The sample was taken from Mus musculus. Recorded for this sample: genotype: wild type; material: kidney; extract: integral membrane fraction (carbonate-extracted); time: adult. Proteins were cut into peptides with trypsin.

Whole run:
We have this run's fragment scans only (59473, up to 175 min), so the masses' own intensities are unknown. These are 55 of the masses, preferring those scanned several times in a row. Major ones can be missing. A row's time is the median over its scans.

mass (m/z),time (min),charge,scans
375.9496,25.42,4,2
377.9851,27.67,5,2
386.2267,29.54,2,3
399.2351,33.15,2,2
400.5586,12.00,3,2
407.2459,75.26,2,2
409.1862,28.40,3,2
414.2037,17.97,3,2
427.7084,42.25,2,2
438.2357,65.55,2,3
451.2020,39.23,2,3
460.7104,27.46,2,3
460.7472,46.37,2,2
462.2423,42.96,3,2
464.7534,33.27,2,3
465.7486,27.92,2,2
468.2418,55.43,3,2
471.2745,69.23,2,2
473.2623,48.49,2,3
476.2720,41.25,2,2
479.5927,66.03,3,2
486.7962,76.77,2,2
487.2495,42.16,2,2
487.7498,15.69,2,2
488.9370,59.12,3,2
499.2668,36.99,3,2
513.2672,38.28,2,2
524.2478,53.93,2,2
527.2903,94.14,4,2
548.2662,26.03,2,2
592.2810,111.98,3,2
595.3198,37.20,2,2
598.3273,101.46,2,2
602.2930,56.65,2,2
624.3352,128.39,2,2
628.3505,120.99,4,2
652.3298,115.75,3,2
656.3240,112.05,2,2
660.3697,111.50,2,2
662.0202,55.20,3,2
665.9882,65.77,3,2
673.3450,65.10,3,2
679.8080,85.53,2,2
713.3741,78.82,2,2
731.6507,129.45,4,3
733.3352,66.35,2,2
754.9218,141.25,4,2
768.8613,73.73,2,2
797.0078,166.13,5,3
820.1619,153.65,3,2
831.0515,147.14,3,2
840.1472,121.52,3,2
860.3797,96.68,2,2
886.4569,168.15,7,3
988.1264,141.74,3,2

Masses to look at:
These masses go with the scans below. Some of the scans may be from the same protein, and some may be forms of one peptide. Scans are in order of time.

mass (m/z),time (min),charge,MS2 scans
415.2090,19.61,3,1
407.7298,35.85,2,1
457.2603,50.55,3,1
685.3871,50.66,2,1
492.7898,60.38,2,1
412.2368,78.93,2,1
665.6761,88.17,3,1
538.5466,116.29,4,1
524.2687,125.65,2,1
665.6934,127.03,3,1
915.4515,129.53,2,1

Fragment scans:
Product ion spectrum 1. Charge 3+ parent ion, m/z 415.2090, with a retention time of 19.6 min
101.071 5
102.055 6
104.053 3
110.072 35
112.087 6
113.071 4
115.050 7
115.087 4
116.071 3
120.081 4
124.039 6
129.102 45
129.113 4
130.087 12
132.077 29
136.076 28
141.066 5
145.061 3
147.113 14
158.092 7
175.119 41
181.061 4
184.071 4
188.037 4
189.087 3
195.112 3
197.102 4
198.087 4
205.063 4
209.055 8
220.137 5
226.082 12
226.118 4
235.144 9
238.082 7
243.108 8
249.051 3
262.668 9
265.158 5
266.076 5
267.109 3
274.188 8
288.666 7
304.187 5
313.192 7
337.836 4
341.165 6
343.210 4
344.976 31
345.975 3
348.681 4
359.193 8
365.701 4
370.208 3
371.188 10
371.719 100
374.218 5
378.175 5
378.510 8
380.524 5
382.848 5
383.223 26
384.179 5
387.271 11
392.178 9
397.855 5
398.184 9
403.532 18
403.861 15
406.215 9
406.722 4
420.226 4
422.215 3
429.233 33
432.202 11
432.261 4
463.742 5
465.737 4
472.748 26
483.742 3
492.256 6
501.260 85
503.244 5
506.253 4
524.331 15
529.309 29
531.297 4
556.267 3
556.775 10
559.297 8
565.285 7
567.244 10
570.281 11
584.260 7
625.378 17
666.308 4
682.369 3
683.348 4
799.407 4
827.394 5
Interpretation: NQGSDGRPSAVR [0.99]
Peaks accounted for: 371.72 is y7++; 501.26 is y10++; 175.12 is y1+; 429.23 is y8++; 529.31 is y5+; 472.75 is y9++; 226.08 is b2-NH3+; 556.78 is y11-NH3++; 274.19 is y2+; 243.11 is b2+; 158.09 is y1-NH3+; 565.29 is y11++; 492.26 is y10-H2O++; 112.09 is immonium R-NH3; 101.07 is immonium Q; 265.16 is y5++; 463.74 is y9-H2O++; 420.23 is y8-H2O++; 343.21 is y6++; 129.11 is immonium R

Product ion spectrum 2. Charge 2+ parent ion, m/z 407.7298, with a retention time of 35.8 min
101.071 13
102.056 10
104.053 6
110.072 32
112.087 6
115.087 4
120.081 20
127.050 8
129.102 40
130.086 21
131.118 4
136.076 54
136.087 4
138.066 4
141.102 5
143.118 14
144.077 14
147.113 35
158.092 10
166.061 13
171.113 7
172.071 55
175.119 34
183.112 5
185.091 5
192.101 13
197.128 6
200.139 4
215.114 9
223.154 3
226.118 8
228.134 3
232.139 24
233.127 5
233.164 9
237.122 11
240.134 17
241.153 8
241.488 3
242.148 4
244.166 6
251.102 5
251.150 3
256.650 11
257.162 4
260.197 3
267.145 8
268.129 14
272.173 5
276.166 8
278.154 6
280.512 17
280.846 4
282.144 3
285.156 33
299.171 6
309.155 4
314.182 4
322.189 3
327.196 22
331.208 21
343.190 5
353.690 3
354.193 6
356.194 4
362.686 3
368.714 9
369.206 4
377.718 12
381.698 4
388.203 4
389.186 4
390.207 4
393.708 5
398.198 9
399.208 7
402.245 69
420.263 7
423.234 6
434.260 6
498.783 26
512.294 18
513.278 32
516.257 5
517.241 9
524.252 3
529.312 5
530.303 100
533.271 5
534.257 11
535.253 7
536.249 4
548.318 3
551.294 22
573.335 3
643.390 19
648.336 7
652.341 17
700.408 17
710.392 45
Interpretation: NGLQAVGR [0.99]
Peaks accounted for: 530.30 is y5+; 402.25 is y4+; 172.07 is b2+; 175.12 is y1+; 285.16 is b3+; 513.28 is y5-NH3+; 232.14 is y2+; 331.21 is y3+; 643.39 is y6+; 700.41 is y7+; 144.08 is a2+; 268.13 is b3-NH3+; 101.07 is immonium Q; 158.09 is y1-NH3+; 215.11 is y2-NH3+; 267.15 is b3-H2O+; 112.09 is immonium R-NH3; 299.17 is internal GLQ; 356.19 is internal QAVG; 314.18 is y3-NH3+; 257.16 is a3+; 228.13 is internal AVG

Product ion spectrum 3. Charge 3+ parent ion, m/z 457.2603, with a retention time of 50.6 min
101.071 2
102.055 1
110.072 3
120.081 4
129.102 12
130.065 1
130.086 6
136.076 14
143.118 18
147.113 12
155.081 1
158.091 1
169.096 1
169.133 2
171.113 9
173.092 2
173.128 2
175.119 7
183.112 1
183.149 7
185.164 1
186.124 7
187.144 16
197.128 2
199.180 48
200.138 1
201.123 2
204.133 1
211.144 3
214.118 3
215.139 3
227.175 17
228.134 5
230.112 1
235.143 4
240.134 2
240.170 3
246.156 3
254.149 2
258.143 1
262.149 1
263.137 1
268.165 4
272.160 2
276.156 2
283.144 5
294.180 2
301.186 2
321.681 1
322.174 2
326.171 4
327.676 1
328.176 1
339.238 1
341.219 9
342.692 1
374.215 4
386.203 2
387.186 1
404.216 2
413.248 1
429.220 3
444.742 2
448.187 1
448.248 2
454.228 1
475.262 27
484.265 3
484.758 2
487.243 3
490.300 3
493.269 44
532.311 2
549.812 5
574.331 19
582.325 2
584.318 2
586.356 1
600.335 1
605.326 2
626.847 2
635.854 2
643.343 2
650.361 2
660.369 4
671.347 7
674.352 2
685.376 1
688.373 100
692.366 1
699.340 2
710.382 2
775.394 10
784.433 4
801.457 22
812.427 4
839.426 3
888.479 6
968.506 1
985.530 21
Interpretation: VATLPLDQKQEK [0.99]
Peaks accounted for: 493.27 is y8++; 985.53 is y8+; 143.12 is a2+; 129.10 is y1-H2O+; 147.11 is y1+; 775.39 is y6+; 171.11 is b2+; 888.48 is y7+; 130.09 is y1-NH3+; 549.81 is y9++; 660.37 is y5+; 326.17 is internal PLD; 484.27 is y8-H2O++; 582.33 is internal PLDQK; 532.31 is y4+; 322.17 is y5-NH3++; 484.76 is y8-NH3++; 444.74 is y7++; 254.15 is b3-H2O+; 404.22 is y3+; 101.07 is immonium Q; 635.85 is y11++; 272.16 is b3+; 626.85 is y11-H2O++; 643.34 is y5-NH3+; 710.38 is internal PLDQKQ; 386.20 is y3-H2O+; 276.16 is y2+; 321.68 is y5-H2O++; 258.14 is y2-H2O+; 387.19 is y3-NH3+; 102.06 is immonium E; 454.23 is internal PLDQ; 968.51 is y8-NH3+; 600.34 is y10++
Likely interfering peptide: ILNVTQAR, charge 2, m/z 457.77; its peaks: 175.12 is y1+; 227.18 is b2+; 246.16 is y2+; 341.22 is b3+; 374.22 is y3+; 475.26 is y4+; 574.33 is y5+; 688.37 is y6+; 801.46 is y7+

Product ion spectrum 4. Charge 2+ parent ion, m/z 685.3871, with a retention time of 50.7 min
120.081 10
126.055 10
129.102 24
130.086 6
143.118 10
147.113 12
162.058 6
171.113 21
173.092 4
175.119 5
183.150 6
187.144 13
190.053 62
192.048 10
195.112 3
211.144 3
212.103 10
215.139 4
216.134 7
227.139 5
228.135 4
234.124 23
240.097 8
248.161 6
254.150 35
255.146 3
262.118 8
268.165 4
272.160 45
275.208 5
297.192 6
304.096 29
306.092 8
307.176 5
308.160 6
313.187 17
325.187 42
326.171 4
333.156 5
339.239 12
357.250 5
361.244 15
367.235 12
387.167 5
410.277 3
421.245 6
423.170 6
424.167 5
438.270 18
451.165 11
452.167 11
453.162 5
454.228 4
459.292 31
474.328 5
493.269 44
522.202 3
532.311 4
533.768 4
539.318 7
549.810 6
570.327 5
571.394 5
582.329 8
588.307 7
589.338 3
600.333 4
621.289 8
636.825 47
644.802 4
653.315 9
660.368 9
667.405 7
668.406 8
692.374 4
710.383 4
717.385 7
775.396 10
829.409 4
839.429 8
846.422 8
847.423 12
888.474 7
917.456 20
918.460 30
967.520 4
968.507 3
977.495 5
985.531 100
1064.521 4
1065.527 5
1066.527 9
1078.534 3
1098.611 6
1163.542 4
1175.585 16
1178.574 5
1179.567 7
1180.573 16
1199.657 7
Same neutral mass as scan 3, in a different charge state and at about the same time. Recurring here: scan 3's y4+, y5+, y6+, y7+, y8+, y8++, y9++ and y10++.
Interpretation: VATLPLDQKQEK [0.99]
Peaks accounted for: 985.53 is y8+; 272.16 is b3+; 493.27 is y8++; 254.15 is b3-H2O+; 129.10 is y1-H2O+; 171.11 is b2+; 147.11 is y1+; 367.24 is b4-H2O+; 775.40 is y6+; 143.12 is a2+; 660.37 is y5+; 888.47 is y7+; 1199.66 is y10+; 549.81 is y9++; 1098.61 is y9+; 130.09 is y1-NH3+; 532.31 is y4+; 326.17 is internal PLD; 967.52 is y8-H2O+; 454.23 is internal PLDQ; 600.33 is y10++; 710.38 is internal PLDQKQ; 968.51 is y8-NH3+

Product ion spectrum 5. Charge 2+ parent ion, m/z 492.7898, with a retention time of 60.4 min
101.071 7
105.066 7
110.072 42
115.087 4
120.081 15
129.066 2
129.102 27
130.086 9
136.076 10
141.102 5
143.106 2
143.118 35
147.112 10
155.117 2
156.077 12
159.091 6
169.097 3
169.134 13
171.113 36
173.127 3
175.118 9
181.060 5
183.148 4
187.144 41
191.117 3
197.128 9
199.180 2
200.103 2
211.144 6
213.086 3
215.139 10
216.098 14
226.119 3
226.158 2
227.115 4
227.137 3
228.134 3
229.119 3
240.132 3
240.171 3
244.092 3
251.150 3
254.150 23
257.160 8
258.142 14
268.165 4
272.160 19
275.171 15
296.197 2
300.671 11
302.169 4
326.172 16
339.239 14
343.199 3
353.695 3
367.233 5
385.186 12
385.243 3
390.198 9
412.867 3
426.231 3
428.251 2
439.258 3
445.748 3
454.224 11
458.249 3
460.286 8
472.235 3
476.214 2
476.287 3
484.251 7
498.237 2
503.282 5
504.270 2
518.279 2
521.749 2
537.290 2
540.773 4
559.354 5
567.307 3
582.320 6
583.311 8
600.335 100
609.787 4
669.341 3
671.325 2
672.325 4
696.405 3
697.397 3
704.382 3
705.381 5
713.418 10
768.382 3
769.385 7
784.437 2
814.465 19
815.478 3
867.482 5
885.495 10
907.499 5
Compared with scan 3, this peptide measures about 385.19 Da lighter. The peaks in common include scan 3's b2+, b3+ and y1+. Moved by the same mass, divided by the ion's charge: scan 3's y5+ to 275.17 (y2+ here), y6+ to 390.20 (y3+ here), y7+ to 503.28 (y4+ here), y8+ to 600.34 (y5+ here), y8++ to 300.67 (y5++ here).
Interpretation: VATLPLDQK [0.99]
Peaks accounted for: 600.34 is y5+; 187.14 is internal TL-CO; 171.11 is b2+; 143.12 is a2+; 129.10 is y1-H2O+; 254.15 is b3-H2O+; 272.16 is b3+; 814.47 is y7+; 326.17 is internal PLD; 275.17 is y2+; 216.10 is internal DQ-CO; 258.14 is y2-NH3+; 300.67 is y5++; 885.50 is y8+; 713.42 is y6+; 147.11 is y1+; 215.14 is internal TL; 130.09 is y1-NH3+; 197.13 is internal TL-H2O; 390.20 is y3+; 583.31 is y5-NH3+; 257.16 is y2-H2O+; 101.07 is immonium Q; 582.32 is y5-H2O+; 211.14 is internal LP; 367.23 is b4-H2O+; 503.28 is y4+; 183.15 is internal LP-CO; 439.26 is internal LPLD; 385.24 is b4+; 244.09 is internal DQ; 229.12 is internal LD

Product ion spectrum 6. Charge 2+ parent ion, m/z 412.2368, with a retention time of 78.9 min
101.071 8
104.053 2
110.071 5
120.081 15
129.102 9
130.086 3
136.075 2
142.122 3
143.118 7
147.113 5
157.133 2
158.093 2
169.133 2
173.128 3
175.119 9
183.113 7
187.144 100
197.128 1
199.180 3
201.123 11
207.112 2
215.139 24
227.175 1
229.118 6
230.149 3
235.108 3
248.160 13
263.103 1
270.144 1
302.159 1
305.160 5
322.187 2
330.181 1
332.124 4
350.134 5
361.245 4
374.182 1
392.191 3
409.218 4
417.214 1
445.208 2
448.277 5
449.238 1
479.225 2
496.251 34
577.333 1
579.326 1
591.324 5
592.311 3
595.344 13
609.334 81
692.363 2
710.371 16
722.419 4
Interpretation: TLLSSFR [0.99]
Peaks accounted for: 187.14 is a2+; 609.33 is y5+; 496.25 is y4+; 215.14 is b2+; 120.08 is immonium F; 201.12 is internal LS; 175.12 is y1+; 183.11 is internal LS-H2O; 591.32 is y5-H2O+; 305.16 is y2-NH3+; 409.22 is y3+; 722.42 is y6+; 235.11 is internal SF; 592.31 is y5-NH3+; 173.13 is internal LS-CO; 392.19 is y3-NH3+; 199.18 is internal LL-CO; 322.19 is y2+; 158.09 is y1-NH3+; 479.23 is y4-NH3+; 207.11 is internal SF-CO; 197.13 is b2-H2O+; 227.18 is internal LL

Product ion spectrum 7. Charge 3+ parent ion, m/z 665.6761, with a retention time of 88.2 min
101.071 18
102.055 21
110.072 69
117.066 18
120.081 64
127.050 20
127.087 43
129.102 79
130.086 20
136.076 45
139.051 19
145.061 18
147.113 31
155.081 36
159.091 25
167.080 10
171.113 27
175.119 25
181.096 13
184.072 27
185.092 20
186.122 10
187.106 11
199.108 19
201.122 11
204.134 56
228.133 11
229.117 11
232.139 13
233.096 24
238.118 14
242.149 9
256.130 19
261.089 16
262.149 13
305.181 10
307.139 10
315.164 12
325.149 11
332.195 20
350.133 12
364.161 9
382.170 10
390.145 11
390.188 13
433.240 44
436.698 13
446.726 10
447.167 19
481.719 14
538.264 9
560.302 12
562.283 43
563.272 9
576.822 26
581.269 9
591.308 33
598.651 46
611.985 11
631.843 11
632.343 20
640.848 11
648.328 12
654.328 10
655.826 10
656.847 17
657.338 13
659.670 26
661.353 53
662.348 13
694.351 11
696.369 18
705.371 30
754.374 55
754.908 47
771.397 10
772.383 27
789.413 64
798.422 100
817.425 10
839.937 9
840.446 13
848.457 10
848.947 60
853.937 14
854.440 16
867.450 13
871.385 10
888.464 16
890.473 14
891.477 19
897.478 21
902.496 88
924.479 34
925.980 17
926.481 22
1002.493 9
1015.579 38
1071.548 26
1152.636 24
Interpretation: GSGPTSVEQHLLQVETQGK [0.99]
Peaks accounted for: 798.42 is y14++; 902.50 is y8+; 129.10 is y1-H2O+; 110.07 is immonium H; 789.41 is y7+; 848.95 is y15++; 204.13 is y2+; 661.35 is y6+; 754.91 is y13++; 598.65 is y16+++; 433.24 is y4+; 562.28 is y5+; 127.09 is internal GP-CO; 1015.58 is y9+; 155.08 is internal GP; 147.11 is y1+; 705.37 is y12++; 184.07 is b3-H2O+; 772.38 is y7-NH3+; 171.11 is internal PT-CO; 659.67 is precursor-H2O+++; 576.82 is y10++; 1152.64 is y10+; 926.48 is y17++ isotope; 102.06 is immonium E; 897.48 is y16++; 632.34 is y11-NH3++; 332.20 is y3+; 130.09 is y1-NH3+; 127.05 is b2-H2O+; 256.13 is internal GPT; 199.11 is internal PT; 101.07 is immonium Q; 117.07 is a2+; 696.37 is y12-H2O++; 145.06 is b2+; 925.98 is y17++; 888.46 is y16-H2O++; 481.72 is b10-H2O++; 238.12 is internal GPT-H2O; 181.10 is internal PT-H2O; 315.16 is y3-NH3+; 187.11 is y2-NH3+; 631.84 is y11-H2O++; 640.85 is y11++; 229.12 is internal VE; 201.12 is internal VE-CO; 228.13 is internal QV; 771.40 is y7-H2O+; 186.12 is y2-H2O+; 382.17 is b5-H2O+; 839.94 is y15-H2O++; 242.15 is internal LQ; 538.26 is b11-H2O++
Likely interfering peptide: EMFGLYGQTTGK, charge 2, m/z 666.32; its peaks: 261.09 is b2+; 305.18 is y3+; 591.31 is y6+; 754.37 is y7+; 924.48 is y9+; 1071.55 is y10+

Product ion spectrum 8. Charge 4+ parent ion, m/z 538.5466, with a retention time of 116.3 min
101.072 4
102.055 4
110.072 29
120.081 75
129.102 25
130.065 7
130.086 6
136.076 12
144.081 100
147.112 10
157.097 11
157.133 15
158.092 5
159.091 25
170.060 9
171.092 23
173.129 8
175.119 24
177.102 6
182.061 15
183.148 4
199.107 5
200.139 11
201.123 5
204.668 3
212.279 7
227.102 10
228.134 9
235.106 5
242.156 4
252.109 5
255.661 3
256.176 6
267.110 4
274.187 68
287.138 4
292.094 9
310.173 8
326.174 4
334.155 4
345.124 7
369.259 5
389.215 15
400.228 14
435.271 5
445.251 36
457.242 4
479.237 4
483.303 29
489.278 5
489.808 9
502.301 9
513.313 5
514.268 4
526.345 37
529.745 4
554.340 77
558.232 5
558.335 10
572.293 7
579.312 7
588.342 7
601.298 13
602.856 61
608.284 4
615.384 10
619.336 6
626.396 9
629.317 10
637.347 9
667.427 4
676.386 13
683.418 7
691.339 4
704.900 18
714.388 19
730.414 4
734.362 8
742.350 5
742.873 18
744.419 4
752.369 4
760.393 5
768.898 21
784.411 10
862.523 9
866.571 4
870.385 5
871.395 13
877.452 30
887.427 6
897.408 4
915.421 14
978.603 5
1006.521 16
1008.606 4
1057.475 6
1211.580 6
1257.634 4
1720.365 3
Interpretation: RVINAININHEFDLLDVR [0.99]
Peaks accounted for: 554.34 is b5+; 120.08 is b2-NH3++; 274.19 is y2+; 526.35 is a5+; 483.30 is b4+; 110.07 is immonium H; 175.12 is y1+; 768.90 is b13++; 742.87 is y12++; 1006.52 is y8+; 389.22 is y3+; 629.32 is y10++; 615.38 is y5+; 502.30 is y4+; 734.36 is y12-NH3++; 572.29 is y9++; 256.18 is b2+; 369.26 is b3+; 158.09 is y1-NH3+; 760.39 is b13-NH3++; 102.06 is immonium E; 1008.61 is b9+; 667.43 is b6+; 479.24 is internal NINH; 1257.63 is y10+; 242.16 is b4++; 730.41 is y6+

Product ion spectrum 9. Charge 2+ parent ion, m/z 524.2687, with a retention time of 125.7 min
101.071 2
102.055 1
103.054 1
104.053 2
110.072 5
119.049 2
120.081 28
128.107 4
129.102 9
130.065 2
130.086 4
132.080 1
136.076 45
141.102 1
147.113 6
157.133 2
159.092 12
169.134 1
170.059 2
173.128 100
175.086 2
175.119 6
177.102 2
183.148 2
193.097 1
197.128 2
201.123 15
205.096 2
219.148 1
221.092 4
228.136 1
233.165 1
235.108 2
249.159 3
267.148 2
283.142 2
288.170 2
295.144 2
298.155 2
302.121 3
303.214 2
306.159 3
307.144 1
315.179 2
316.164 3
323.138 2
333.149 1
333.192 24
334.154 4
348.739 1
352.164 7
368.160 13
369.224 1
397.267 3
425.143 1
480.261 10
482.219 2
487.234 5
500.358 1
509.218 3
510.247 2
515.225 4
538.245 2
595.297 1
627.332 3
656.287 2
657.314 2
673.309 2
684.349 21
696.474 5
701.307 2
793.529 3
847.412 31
Interpretation: SLYGFFWK [0.99]
Peaks accounted for: 173.13 is a2+; 136.08 is immonium Y; 847.41 is y6+; 120.08 is immonium F; 333.19 is y2+; 684.35 is y5+; 201.12 is b2+; 368.16 is internal YGF; 159.09 is immonium W; 480.26 is y3+; 129.10 is y1-H2O+; 352.16 is internal GFF; 147.11 is y1+; 130.09 is y1-NH3+; 334.15 is internal FW; 221.09 is internal YG; 515.23 is internal YGFF; 306.16 is internal FW-CO; 316.16 is y2-NH3+; 627.33 is y4+; 205.10 is internal GF; 538.25 is internal GFFW; 315.18 is y2-H2O+; 267.15 is internal FF-CO; 177.10 is internal GF-CO; 295.14 is internal FF; 193.10 is internal YG-CO

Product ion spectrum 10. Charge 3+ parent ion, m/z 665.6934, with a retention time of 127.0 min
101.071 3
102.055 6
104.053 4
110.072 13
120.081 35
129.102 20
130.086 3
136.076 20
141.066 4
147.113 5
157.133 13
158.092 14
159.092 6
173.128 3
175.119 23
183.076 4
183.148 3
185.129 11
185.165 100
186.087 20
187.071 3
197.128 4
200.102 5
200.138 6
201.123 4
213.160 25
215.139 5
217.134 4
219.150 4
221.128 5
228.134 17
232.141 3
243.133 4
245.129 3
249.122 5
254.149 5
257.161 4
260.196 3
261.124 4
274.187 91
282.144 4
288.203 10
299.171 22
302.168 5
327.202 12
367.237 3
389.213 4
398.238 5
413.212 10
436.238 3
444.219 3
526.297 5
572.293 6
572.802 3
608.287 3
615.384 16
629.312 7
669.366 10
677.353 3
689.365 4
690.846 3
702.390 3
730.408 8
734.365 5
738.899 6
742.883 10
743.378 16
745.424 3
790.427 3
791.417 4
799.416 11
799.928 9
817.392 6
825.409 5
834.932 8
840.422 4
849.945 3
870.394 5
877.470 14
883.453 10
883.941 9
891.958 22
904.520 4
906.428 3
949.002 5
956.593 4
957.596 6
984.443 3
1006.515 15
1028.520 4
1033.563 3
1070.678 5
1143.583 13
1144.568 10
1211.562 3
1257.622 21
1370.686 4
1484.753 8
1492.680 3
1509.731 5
Relative to scan 8, the neutral mass is about 156.10 Da lighter. The peaks in common include scan 8's y3+, y5+, y6+, y8+, y9++, y10+, y10++ and y12++. Moved by the same mass, divided by the ion's charge: scan 8's b3+ to 213.16 (b2+ here), b4+ to 327.20 (b3+ here), b5+ to 398.24 (b4+ here), b13++ to 690.85 (b12++ here).
Interpretation: VINAININHEFDLLDVR [0.99]
Peaks accounted for: 185.17 is a2+; 274.19 is y2+; 120.08 is immonium F; 213.16 is b2+; 175.12 is y1+; 891.96 is y15++; 299.17 is internal INA; 1257.62 is y10+; 186.09 is internal NA; 228.13 is internal IN; 615.38 is y5+; 1006.52 is y8+; 877.47 is y7+; 158.09 is y1-NH3+; 110.07 is immonium H; 157.13 is internal AI-CO; 1143.58 is y9+; 327.20 is b3+; 185.13 is internal AI; 799.42 is y13++; 742.88 is y12++; 413.21 is internal NAIN; 883.45 is y15-NH3++; 1484.75 is y12+; 834.93 is y14++; 730.41 is y6+; 629.31 is y10++; 102.06 is immonium E; 200.14 is internal IN-CO; 572.29 is y9++; 734.37 is y12-NH3++; 398.24 is b4+; 1370.69 is y11+; 389.21 is y3+; 257.16 is y2-NH3+; 677.35 is y11-NH3++; 690.85 is b12++

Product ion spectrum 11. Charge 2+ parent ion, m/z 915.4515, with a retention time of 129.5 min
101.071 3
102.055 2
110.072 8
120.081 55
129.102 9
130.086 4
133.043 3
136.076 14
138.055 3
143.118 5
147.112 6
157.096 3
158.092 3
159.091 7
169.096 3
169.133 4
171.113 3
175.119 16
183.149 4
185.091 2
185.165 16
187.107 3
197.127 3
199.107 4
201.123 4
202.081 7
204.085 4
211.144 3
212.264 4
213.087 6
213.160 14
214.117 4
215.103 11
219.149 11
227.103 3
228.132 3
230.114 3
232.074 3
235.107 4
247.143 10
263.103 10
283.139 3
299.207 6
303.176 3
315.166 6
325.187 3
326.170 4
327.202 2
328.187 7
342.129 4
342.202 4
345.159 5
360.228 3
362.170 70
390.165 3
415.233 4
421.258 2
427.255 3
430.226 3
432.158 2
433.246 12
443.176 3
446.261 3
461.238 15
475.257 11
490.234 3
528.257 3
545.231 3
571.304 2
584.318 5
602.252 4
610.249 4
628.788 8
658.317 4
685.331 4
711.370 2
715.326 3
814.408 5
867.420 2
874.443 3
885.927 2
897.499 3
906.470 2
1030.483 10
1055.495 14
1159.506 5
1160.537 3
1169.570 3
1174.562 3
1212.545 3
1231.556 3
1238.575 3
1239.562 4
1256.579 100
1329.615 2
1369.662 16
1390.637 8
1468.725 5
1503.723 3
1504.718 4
Interpretation: VDFVLPEDTTEYFVR [0.99]
Peaks accounted for: 1256.58 is y10+; 362.17 is b3+; 120.08 is immonium F; 1369.66 is y11+; 185.17 is internal VL-CO; 175.12 is y1+; 461.24 is b4+; 213.16 is internal VL; 136.08 is immonium Y; 433.25 is a4+; 215.10 is b2+; 475.26 is internal DFVL; 219.15 is internal FV-CO; 263.10 is internal DF; 1030.48 is y8+; 247.14 is internal FV; 628.79 is y10++; 814.41 is y6+; 1468.73 is y12+; 584.32 is y4+; 685.33 is y11++; 235.11 is internal DF-CO; 199.11 is internal PE-CO; 183.15 is internal LP-CO; 342.13 is internal PED; 1239.56 is y10-NH3+; 187.11 is a2+; 443.18 is internal PEDT; 1238.58 is y10-H2O+; 360.23 is internal FVL; 227.10 is internal PE; 158.09 is y1-NH3+; 211.14 is internal LP; 421.26 is y3+; 102.06 is immonium E

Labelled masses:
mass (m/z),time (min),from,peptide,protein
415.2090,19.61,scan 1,NQGSDGRPSAVR,a variant or close relative of Mgat3
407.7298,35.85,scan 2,NGLQAVGR,Mfsd4b5
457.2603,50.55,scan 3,VATLPLDQKQEK,Mfsd4b5
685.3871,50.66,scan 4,VATLPLDQKQEK,Mfsd4b5
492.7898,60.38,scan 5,VATLPLDQK,Mfsd4b5
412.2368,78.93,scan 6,TLLSSFR,Mfsd4b5
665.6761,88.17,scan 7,GSGPTSVEQHLLQVETQGK,Mfsd4b5
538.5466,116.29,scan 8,RVINAININHEFDLLDVR,Mgat3
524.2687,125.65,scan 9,SLYGFFWK,Mgat3
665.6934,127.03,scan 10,VINAININHEFDLLDVR,Mgat3
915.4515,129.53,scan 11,VDFVLPEDTTEYFVR,Mgat3

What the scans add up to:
- Scans 1, 8, 9, 10 and 11: 5 peptides of Beta-1,4-mannosyl-glycoprotein 4-beta-N-acetylglucosaminyltransferase (Mgat3, Q10470) or of its close relatives.
- Scans 2, 3, 4, 5, 6 and 7: 5 peptides of Major facilitator superfamily domain containing 4B5 (Mfsd4b5, E9PYY6). These scans cover residues 5-31, 447-458 and 467-473 of its 479 residues.